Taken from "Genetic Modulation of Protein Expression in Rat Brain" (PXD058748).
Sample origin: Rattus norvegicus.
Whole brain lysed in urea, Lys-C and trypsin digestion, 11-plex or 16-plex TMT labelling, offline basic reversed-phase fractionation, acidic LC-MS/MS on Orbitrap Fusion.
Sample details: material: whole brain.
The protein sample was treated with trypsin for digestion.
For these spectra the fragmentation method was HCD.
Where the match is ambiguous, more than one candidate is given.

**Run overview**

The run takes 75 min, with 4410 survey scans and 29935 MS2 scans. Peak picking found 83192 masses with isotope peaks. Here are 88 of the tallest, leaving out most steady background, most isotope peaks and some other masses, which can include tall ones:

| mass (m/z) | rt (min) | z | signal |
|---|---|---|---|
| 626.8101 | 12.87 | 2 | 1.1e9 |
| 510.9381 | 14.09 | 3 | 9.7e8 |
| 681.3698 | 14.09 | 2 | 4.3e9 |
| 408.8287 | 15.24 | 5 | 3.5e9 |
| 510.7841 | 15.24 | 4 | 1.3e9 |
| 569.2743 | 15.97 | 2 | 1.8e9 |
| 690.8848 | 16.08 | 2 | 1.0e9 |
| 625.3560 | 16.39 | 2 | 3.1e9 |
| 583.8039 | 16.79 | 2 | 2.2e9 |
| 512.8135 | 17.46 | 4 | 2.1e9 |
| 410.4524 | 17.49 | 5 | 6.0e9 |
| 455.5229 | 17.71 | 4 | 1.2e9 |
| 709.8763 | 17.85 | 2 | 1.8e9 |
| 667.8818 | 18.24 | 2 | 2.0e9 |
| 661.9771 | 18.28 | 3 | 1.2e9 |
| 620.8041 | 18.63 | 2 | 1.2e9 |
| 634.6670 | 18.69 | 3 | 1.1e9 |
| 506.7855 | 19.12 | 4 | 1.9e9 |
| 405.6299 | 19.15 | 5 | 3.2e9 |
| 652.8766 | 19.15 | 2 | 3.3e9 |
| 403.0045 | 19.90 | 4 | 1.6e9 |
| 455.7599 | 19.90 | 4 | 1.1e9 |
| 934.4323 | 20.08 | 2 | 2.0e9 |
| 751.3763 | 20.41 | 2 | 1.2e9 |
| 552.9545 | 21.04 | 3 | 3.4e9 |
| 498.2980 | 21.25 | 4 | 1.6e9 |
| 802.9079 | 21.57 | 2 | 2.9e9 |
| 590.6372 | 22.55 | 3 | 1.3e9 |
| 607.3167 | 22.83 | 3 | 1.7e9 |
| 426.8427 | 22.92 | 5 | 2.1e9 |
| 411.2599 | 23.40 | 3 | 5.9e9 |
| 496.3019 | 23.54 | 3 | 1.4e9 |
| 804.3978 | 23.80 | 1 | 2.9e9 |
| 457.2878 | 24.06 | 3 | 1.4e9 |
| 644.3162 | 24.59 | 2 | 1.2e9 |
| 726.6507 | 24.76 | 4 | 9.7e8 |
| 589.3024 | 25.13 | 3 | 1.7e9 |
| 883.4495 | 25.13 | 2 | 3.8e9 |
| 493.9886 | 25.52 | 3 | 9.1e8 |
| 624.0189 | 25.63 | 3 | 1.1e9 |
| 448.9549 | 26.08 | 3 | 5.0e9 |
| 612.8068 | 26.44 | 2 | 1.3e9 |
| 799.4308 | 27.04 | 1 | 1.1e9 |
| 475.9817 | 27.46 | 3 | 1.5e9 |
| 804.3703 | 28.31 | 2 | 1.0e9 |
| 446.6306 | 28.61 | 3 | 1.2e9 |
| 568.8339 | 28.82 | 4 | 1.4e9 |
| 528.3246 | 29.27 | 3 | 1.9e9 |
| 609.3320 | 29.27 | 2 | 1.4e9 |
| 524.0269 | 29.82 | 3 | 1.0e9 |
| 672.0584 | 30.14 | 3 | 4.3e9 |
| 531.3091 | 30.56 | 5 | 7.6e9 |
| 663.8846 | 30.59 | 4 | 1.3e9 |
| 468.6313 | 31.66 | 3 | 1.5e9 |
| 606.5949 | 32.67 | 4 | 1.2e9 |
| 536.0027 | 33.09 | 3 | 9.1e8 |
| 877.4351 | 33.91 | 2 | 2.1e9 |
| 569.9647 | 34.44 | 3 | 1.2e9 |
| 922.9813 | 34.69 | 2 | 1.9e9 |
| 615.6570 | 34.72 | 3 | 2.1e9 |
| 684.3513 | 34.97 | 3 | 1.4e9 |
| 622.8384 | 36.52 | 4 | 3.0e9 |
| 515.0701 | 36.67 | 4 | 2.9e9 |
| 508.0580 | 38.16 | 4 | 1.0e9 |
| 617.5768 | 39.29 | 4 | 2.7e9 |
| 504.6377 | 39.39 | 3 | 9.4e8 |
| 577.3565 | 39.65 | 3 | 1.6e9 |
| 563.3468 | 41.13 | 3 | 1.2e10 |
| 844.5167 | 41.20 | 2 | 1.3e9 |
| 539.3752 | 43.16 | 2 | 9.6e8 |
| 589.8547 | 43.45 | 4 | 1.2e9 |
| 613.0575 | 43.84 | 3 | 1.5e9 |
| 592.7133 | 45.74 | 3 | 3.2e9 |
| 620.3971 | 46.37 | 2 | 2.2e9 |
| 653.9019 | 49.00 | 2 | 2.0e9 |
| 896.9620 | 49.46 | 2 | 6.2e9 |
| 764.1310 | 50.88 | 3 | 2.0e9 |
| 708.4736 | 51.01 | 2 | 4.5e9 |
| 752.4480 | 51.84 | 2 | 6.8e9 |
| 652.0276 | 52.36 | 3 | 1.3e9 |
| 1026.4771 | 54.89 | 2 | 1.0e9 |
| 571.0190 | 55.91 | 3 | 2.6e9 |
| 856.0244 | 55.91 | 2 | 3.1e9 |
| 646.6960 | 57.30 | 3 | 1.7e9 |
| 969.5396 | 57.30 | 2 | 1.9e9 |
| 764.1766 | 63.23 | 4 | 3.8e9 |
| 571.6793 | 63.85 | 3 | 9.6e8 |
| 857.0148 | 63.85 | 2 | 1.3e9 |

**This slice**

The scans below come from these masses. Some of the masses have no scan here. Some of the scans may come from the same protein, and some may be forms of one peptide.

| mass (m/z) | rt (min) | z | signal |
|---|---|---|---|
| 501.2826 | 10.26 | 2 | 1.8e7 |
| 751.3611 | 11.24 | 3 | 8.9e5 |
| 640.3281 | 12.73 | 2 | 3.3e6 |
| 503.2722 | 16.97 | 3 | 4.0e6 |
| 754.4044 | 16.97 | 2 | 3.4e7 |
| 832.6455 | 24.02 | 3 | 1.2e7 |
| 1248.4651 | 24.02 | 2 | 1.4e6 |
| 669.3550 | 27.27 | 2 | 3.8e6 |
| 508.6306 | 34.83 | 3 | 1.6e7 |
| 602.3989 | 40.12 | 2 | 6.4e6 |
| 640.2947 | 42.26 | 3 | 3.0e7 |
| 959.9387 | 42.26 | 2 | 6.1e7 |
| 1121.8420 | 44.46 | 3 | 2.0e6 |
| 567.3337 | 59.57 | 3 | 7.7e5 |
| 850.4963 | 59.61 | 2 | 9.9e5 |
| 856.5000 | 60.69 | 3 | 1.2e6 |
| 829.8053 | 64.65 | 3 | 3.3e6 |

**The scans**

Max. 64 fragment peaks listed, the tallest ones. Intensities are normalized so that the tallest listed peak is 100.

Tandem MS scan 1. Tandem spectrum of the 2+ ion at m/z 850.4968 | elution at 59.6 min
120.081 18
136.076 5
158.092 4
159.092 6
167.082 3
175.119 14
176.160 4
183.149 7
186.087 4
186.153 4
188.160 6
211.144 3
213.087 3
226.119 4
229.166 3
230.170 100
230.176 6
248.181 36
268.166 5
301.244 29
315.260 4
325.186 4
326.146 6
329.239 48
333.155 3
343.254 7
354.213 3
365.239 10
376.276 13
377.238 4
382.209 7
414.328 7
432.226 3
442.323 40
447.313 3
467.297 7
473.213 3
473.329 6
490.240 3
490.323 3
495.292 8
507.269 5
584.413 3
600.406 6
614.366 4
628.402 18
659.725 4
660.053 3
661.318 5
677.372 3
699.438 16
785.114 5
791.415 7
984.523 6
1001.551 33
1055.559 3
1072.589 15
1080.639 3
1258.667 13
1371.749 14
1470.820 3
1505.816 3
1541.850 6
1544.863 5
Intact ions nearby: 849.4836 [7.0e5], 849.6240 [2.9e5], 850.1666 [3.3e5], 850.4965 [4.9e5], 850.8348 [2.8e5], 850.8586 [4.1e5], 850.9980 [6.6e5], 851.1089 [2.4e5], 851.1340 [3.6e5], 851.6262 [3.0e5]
First choice: (tmt)-VIWAPLGGGIFGQR (99%)
Source protein: Rho GTPase activating protein 22 (Arhgap22, A0A8I6APD0)
Assigned peaks: imm F at 120.081 | y1-17 at 158.092 | imm W at 159.092 | y1 at 175.119 | int PL-28 at 183.149 | int GQ at 186.087 | int PL at 211.144 | whole tag at 230.170 | int PLG at 268.166 | a1 at 301.244 | int PLGG at 325.186 | b1 at 329.239 | int FGQ at 333.155 | int PLGGG at 382.209 | a2 at 414.328 | b2 at 442.323 | y4-17 at 490.240 | int PLGGGI at 495.292 | y4 at 507.269 | a3 at 600.406 | b3 at 628.402 | y6 at 677.372 | b4 at 699.438 | y8 at 791.415 | y10-17 at 984.523 | y10 at 1001.551 | y11-17 at 1055.559 | y11 at 1072.589 | b9 at 1080.639 | y12 at 1258.667 | y13 at 1371.749

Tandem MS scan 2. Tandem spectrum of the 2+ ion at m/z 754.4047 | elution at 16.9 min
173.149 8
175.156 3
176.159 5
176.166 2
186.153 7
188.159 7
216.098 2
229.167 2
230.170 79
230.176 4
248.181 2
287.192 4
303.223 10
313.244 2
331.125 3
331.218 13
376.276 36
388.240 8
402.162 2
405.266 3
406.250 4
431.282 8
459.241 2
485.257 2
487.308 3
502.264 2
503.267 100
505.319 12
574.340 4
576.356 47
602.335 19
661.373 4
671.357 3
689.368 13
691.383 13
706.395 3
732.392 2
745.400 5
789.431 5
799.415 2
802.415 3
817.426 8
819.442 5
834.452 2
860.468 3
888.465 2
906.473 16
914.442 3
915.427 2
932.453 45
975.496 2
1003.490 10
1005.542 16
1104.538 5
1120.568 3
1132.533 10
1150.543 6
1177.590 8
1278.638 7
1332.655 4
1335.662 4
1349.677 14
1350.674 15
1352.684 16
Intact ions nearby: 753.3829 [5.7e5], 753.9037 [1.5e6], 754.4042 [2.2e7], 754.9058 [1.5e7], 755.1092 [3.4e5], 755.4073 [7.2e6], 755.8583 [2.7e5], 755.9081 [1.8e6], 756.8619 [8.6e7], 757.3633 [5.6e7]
First choice: (tmt)-TGDVSQDAEK(tmt) (99%)
Source protein: Afamin (Afm, P36953)
Assigned peaks: int SQ at 216.098 | whole tag at 230.170 | a1 at 303.223 | int SQD at 331.125 | b1 at 331.218 | y1 at 376.276 | b2 at 388.240 | int SQDA at 402.162 | b3-18 at 485.257 | y2-18 at 487.308 | b3 at 503.267 | y2 at 505.319 | a4 at 574.340 | y3 at 576.356 | b4 at 602.335 | a5 at 661.373 | b5-18 at 671.357 | b5 at 689.368 | y4 at 691.383 | precursor-18^2 at 745.400 | a6 at 789.431 | b6-18 at 799.415 | y5-17 at 802.415 | b6 at 817.426 | y5 at 819.442 | y6-18 at 888.465 | y6 at 906.473 | b7-18 at 914.442 | b7-17 at 915.427 | b7 at 932.453 | a8 at 975.496 | b8 at 1003.490 | y7 at 1005.542 | a9 at 1104.538 | y8 at 1120.568 | b9 at 1132.533 | y9 at 1177.590

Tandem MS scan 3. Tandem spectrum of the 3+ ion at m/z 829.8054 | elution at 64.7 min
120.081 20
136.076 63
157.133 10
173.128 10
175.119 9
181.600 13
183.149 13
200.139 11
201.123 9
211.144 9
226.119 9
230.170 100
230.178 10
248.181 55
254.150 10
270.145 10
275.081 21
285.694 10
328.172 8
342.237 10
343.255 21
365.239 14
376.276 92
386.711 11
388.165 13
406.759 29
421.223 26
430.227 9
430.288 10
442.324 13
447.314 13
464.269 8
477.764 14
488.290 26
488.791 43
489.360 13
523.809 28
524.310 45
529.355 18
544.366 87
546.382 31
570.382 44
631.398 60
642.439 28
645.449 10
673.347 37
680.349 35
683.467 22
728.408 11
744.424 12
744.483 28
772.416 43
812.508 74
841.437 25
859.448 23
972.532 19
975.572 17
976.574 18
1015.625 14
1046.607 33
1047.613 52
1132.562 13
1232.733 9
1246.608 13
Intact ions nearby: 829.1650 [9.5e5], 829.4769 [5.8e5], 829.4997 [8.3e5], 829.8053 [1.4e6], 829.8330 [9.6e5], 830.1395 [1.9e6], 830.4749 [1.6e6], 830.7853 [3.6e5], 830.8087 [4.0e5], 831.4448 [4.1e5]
First choice: (tmt)-ANNSGVSLC(cam)NLLSALISPAK(tmt) (99%)
Source protein: Dystonin (Dst, A0A8I5ZQD4)
Assigned peaks: whole tag at 230.170 | y1 at 376.276 | int LC(cam)N at 388.165 | y2-17 at 430.288 | y2 at 447.314 | y3 at 544.366 | y4 at 631.398 | b5 at 673.347 | a6 at 744.424 | y5 at 744.483 | b6 at 772.416 | b7-18 at 841.437 | b7 at 859.448 | b8 at 972.532 | b9 at 1132.562 | b10 at 1246.608
Another precursor seems to contribute: (tmt)-LVQIEYALAAVAGGAPSVGIK(tmt) (3+), giving b2 at 442.324 | y2 at 489.360 | y3 at 546.382 | b3 at 570.382 | y4 at 645.449 | b4 at 683.467 | b5 at 812.508 | b6 at 975.572 | b7 at 1046.607

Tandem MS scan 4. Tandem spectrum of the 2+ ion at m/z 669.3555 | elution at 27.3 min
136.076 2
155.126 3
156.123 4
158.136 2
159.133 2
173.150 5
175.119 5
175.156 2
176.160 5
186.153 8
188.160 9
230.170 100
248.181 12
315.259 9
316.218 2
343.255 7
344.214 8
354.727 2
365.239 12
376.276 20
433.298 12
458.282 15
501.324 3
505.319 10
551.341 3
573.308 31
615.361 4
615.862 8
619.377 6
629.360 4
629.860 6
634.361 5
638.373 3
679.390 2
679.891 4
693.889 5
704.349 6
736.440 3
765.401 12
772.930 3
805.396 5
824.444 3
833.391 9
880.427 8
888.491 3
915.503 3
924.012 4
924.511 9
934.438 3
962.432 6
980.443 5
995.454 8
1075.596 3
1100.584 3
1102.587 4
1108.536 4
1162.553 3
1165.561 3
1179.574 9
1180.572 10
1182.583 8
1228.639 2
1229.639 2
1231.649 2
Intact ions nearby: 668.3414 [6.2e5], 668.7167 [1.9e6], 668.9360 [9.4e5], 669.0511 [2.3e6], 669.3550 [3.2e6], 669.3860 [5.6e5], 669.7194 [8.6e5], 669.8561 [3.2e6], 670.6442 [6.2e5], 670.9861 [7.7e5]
First choice: (tmt)-IDDMEEK(tmt) (80%); else (tmt)-LDDMEEK(tmt) (20%)
The sequence fits with Ile and with Leu.
Source protein: Sarcolemmal membrane-associated protein (Slmap, P0C219)
Assigned peaks (top candidate): whole tag at 230.170 | a1 at 315.259 | b1 at 343.255 | y1 at 376.276 | b2 at 458.282 | y2 at 505.319 | b3 at 573.308 | y3 at 634.361 | b4 at 704.349 | y4 at 765.401 | a5 at 805.396 | b5 at 833.391 | y5 at 880.427 | a6 at 934.438 | b6 at 962.432 | y6 at 995.454

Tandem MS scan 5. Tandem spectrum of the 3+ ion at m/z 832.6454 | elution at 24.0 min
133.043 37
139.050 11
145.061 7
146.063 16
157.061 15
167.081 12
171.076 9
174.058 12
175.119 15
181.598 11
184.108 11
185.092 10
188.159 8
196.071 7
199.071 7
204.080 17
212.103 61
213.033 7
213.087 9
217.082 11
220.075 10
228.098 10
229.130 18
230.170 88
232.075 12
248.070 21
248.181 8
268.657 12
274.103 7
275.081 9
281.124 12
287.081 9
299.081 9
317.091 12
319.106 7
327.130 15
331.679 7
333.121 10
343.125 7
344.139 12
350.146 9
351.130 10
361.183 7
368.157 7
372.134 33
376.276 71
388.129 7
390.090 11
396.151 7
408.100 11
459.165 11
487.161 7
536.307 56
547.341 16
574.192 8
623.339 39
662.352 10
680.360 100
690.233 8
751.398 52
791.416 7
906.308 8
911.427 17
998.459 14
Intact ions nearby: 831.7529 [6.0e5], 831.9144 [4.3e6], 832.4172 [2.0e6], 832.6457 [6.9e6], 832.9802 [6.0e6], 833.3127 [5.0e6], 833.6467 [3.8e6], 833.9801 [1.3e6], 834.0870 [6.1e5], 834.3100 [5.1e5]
First choice: (ac)-MDPNC(cam)SC(cam)ATDGSC(cam)SC(cam)AGSC(cam)K(tmt) (90%)
Source protein: Metallothionein-2 (Mt2, P04355)
Assigned peaks: imm C(cam) at 133.043 | a1 at 146.063 | b1 at 174.058 | whole tag at 230.170 | y2^2 at 268.657 | int TDG at 274.103 | int SC(cam)A at 319.106 | int DPN at 327.130 | y4-18^2 at 331.679 | int C(cam)AT at 333.121 | int PNC(cam) at 372.134 | y1 at 376.276 | int C(cam)SC(cam)-18 at 390.090 | int C(cam)SC(cam) at 408.100 | int PNC(cam)S at 459.165 | int DPNC(cam) at 487.161 | y2 at 536.307 | y3 at 623.339 | y4-18 at 662.352 | y4 at 680.360 | int PNC(cam)SC(cam)A at 690.233 | y5 at 751.398 | y6 at 911.427 | y7 at 998.459

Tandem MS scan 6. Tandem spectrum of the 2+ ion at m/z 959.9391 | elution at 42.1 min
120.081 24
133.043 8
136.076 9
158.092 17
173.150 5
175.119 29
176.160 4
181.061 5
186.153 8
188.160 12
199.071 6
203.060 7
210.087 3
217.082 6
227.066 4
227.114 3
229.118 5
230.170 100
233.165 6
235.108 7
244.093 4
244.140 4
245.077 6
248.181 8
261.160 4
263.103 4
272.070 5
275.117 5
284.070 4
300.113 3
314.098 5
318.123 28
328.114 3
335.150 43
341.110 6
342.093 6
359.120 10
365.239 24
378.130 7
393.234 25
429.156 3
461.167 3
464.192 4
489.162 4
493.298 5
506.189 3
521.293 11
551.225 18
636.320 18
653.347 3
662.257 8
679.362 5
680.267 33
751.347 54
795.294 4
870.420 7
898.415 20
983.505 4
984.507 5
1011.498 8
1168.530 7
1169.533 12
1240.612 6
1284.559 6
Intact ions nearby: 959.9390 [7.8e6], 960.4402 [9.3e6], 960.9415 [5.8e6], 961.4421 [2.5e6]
First choice: (tmt)-YQDDFLLDESEC(cam)R (99%)
Source protein: Serine/threonine-protein kinase DCLK1 (Dclk1, A0A8I5ZWQ8)
Assigned peaks: imm F at 120.081 | imm C(cam) at 133.043 | imm Y at 136.076 | y1-17 at 158.092 | y1 at 175.119 | int ES-18 at 199.071 | int ES at 217.082 | int DE-18 at 227.066 | int LD at 229.118 | whole tag at 230.170 | int FL-28 at 233.165 | int DF-28 at 235.108 | int QD at 244.093 | int DE at 245.077 | int FL at 261.160 | int DF at 263.103 | y2-17 at 318.123 | y2 at 335.150 | int QDD at 359.120 | a1 at 365.239 | int DDF at 378.130 | b1 at 393.234 | y3 at 464.192 | a2 at 493.298 | int QDDF at 506.189 | b2 at 521.293 | y4 at 551.225 | b3 at 636.320 | y5-18 at 662.257 | y5 at 680.267 | b4 at 751.347 | y6 at 795.294 | a5 at 870.420 | b5 at 898.415 | a6 at 983.505 | a6 13C at 984.507 | b6 at 1011.498 | y9 at 1168.530

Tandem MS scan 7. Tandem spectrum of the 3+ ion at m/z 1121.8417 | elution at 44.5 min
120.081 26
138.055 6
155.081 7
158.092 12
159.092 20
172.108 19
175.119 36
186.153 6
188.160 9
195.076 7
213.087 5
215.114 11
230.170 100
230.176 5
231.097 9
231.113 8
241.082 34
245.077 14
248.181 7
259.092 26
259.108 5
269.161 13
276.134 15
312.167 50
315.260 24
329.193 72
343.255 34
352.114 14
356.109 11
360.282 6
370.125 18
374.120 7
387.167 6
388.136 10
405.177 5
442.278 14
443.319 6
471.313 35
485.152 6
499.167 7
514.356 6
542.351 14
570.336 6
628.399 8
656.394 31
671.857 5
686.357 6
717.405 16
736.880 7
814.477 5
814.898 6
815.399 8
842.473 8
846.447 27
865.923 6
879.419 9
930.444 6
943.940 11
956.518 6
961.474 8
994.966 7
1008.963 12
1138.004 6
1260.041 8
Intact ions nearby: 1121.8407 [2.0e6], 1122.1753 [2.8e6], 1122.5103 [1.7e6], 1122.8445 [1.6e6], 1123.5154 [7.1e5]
First choice: (tmt)-LQANWNREEEEEEEEEEDEFQIPGR (99%)
Source protein: Spartin (Spart, E9PT90)
Assigned peaks: imm F at 120.081 | int PG at 155.081 | y1-17 at 158.092 | imm W at 159.092 | y1 at 175.119 | y2-17 at 215.114 | whole tag at 230.170 | int EE-28 at 231.097 | int EE-18 at 241.082 | int ED at 245.077 | int EE at 259.092 | int FQ at 276.134 | y3-17 at 312.167 | a1 at 315.260 | y3 at 329.193 | b1 at 343.255 | int EED-18 at 356.109 | int EEE-18 at 370.125 | int EED at 374.120 | int EFQ-18 at 387.167 | int EEE at 388.136 | int EFQ at 405.177 | y4 at 442.278 | a2 at 443.319 | b2 at 471.313 | a3 at 514.356 | b3 at 542.351 | y5 at 570.336 | a4 at 628.399 | b4 at 656.394 | y6 at 717.405 | a5 at 814.477 | b11^2 at 814.898 | b11^2 13C at 815.399 | b5 at 842.473 | y7 at 846.447 | b12^2 at 879.419 | b13^2 at 943.940 | b6 at 956.518 | y8 at 961.474

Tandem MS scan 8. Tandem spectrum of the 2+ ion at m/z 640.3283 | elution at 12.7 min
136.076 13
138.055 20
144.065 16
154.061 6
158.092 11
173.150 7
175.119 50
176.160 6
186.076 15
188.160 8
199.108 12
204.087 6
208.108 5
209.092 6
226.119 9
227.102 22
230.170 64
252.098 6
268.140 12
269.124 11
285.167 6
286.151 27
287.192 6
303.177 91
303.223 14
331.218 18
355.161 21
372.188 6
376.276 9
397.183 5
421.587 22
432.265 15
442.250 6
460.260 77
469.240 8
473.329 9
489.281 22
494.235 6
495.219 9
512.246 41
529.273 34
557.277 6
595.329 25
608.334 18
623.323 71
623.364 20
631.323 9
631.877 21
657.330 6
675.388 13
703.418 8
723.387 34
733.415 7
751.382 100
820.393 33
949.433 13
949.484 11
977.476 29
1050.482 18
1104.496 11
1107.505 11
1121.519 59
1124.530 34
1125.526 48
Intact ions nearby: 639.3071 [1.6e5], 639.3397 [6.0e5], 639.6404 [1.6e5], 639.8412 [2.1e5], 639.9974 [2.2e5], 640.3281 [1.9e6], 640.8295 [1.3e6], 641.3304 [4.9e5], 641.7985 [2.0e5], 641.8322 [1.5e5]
First choice: (tmt)-TEYQPEQR (99%)
Source protein: Neuronal vesicle trafficking-associated protein 2 (Nsg2, Q3KR51)
Assigned peaks: imm Y at 136.076 | y1-17 at 158.092 | y1 at 175.119 | int PE-28 at 199.108 | int PE-18 at 209.092 | int QP at 226.119 | int PE at 227.102 | whole tag at 230.170 | y2-18 at 285.167 | y2-17 at 286.151 | y2 at 303.177 | a1 at 303.223 | b1 at 331.218 | int QPE at 355.161 | a2 at 432.265 | b2-18 at 442.250 | b2 at 460.260 | y4-17 at 512.246 | y4 at 529.273 | a3 at 595.329 | b3 at 623.323 | precursor-18^2 at 631.323 | y5 at 657.330 | a4 at 723.387 | b4 at 751.382 | y6 at 820.393 | y7 at 949.433 | a6 at 949.484 | b6 at 977.476

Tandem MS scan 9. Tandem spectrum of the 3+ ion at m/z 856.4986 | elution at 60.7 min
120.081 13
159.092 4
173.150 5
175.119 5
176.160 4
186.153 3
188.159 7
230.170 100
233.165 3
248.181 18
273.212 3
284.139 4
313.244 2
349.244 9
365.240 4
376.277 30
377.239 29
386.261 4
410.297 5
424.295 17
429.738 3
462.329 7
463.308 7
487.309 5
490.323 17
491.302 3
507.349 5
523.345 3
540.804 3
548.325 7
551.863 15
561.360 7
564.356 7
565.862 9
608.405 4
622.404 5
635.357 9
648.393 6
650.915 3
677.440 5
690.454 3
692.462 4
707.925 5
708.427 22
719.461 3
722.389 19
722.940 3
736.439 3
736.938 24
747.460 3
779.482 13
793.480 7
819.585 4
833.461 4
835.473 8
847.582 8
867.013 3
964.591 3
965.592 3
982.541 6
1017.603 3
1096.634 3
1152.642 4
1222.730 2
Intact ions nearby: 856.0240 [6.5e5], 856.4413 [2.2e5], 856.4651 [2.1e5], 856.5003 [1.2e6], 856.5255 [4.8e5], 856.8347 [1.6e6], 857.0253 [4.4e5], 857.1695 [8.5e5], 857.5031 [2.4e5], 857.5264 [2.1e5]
First choice: (tmt)-FLK(tmt)PWLGDGLFLSSGDK(tmt) (99%)
Source protein: Cytochrome P450 4F5 (Cyp4f5, P51870)
Assigned peaks: imm F at 120.081 | imm W at 159.092 | whole tag at 230.170 | int PW at 284.139 | a1 at 349.244 | y1 at 376.277 | b1 at 377.239 | b3^2 at 424.295 | a2 at 462.329 | b2 at 490.323 | y2 at 491.302 | y3 at 548.325 | b5^2 at 565.862 | b6^2 at 622.404 | y4 at 635.357 | b7^2 at 650.915 | b8^2 at 708.427 | y5 at 722.389 | b9^2 at 736.938 | b10^2 at 793.480 | a3 at 819.585 | y6 at 835.473 | b3 at 847.582 | b11^2 at 867.013 | y7 at 982.541 | y9 at 1152.642

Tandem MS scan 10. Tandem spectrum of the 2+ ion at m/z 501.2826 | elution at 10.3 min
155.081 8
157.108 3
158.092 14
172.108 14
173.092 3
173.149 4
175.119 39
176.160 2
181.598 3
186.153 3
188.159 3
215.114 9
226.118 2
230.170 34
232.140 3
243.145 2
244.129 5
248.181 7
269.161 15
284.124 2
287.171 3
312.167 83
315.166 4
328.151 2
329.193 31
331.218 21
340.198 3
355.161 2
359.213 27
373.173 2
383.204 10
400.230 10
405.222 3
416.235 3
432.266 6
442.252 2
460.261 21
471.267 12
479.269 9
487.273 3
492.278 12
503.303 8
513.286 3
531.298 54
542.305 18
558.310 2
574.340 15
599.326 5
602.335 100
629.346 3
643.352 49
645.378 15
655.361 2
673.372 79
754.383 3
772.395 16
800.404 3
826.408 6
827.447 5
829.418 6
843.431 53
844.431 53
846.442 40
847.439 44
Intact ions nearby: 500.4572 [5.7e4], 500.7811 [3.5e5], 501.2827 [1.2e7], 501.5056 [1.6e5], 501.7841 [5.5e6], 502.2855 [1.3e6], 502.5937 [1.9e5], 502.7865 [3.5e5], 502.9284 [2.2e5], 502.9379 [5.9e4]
First choice: (tmt)-ETAAAPGR (99%)
Source protein: Microtubule-associated protein 6 (Map6, Q63560)
Assigned peaks: int PG at 155.081 | y1-18 at 157.108 | y1-17 at 158.092 | int TA at 173.092 | y1 at 175.119 | y2-17 at 215.114 | int APG at 226.118 | whole tag at 230.170 | y2 at 232.140 | int TAA at 244.129 | y3-17 at 312.167 | int TAAA at 315.166 | y3 at 329.193 | a1 at 331.218 | b1 at 359.213 | y4-17 at 383.204 | y4 at 400.230 | a2 at 432.266 | b2-18 at 442.252 | b2 at 460.261 | y5 at 471.267 | precursor-18^2 at 492.278 | a3 at 503.303 | b3-18 at 513.286 | b3 at 531.298 | y6 at 542.305 | a4 at 574.340 | b4 at 602.335 | y7 at 643.352 | a5 at 645.378 | b5-18 at 655.361 | b5 at 673.372 | b7 at 827.447

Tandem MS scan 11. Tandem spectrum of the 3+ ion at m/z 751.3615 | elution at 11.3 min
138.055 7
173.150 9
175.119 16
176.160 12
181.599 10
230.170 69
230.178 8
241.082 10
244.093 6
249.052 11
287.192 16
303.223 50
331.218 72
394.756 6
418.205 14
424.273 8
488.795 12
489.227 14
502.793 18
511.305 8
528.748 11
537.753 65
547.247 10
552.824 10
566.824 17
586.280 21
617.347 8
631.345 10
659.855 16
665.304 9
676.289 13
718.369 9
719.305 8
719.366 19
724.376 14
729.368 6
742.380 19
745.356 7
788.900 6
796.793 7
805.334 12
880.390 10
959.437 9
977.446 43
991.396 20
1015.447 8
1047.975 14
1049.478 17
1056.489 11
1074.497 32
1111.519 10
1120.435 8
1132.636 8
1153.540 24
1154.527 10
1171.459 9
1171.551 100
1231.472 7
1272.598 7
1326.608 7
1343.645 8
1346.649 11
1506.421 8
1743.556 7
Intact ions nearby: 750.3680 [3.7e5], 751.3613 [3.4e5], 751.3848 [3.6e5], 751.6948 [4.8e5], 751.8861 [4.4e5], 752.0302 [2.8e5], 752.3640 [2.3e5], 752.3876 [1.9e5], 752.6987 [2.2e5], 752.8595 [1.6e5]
First choice: (tmt)-K(tmt)GSGSEQEGEEEEGGER (99%)
Source protein: RNA polymerase-associated protein CTR9 homolog (Ctr9, G3V897)
Assigned peaks: y1 at 175.119 | whole tag at 230.170 | b4^2 at 394.756 | y4 at 418.205 | b6^2 at 502.793 | y5 at 547.247 | b7^2 at 566.824 | b8^2 at 631.345 | b9^2 at 659.855 | y6 at 676.289 | b10^2 at 724.376 | precursor-18^3 at 745.356 | b11^2 at 788.900 | y7 at 805.334 | y9 at 991.396 | y10 at 1120.435 | b7 at 1132.636 | y11-17 at 1231.472

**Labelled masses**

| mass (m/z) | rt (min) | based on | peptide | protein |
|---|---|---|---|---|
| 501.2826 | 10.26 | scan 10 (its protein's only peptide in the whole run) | (tmt)-ETAAAPGR | Map6 (rests on one peptide) |
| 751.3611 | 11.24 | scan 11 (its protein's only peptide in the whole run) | (tmt)-K(tmt)GSGSEQEGEEEEGGER | Ctr9 (rests on one peptide) |
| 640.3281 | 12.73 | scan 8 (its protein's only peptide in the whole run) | (tmt)-TEYQPEQR | Nsg2 (rests on one peptide) |
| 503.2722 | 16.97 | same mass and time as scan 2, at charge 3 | (tmt)-TGDVSQDAEK(tmt) | Afm |
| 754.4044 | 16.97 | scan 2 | (tmt)-TGDVSQDAEK(tmt) | Afm |
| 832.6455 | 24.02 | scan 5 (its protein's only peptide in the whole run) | (ac)-MDPNC(cam)SC(cam)ATDGSC(cam)SC(cam)AGSC(cam)K(tmt) | Mt2 (rests on one peptide) |
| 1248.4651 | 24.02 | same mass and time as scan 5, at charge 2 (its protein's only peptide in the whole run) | (ac)-MDPNC(cam)SC(cam)ATDGSC(cam)SC(cam)AGSC(cam)K(tmt) | Mt2 (rests on one peptide) |
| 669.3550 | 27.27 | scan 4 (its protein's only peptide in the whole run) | (tmt)-IDDMEEK(tmt) (I or L uncertain) | Slmap (rests on one peptide) |
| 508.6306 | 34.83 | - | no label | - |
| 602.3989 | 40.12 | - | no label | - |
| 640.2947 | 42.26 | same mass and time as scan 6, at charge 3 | (tmt)-YQDDFLLDESEC(cam)R | Dclk1 |
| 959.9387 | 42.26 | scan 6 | (tmt)-YQDDFLLDESEC(cam)R | Dclk1 |
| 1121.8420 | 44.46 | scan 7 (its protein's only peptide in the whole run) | (tmt)-LQANWNREEEEEEEEEEDEFQIPGR | Spart (rests on one peptide) |
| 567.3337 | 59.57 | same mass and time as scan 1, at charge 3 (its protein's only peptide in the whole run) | (tmt)-VIWAPLGGGIFGQR | Arhgap22 (rests on one peptide) |
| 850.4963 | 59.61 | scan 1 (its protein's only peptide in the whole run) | (tmt)-VIWAPLGGGIFGQR | Arhgap22 (rests on one peptide) |
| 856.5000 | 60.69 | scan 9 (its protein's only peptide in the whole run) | (tmt)-FLK(tmt)PWLGDGLFLSSGDK(tmt) | Cyp4f5 (rests on one peptide) |
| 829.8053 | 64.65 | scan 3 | (tmt)-ANNSGVSLC(cam)NLLSALISPAK(tmt) | Dst |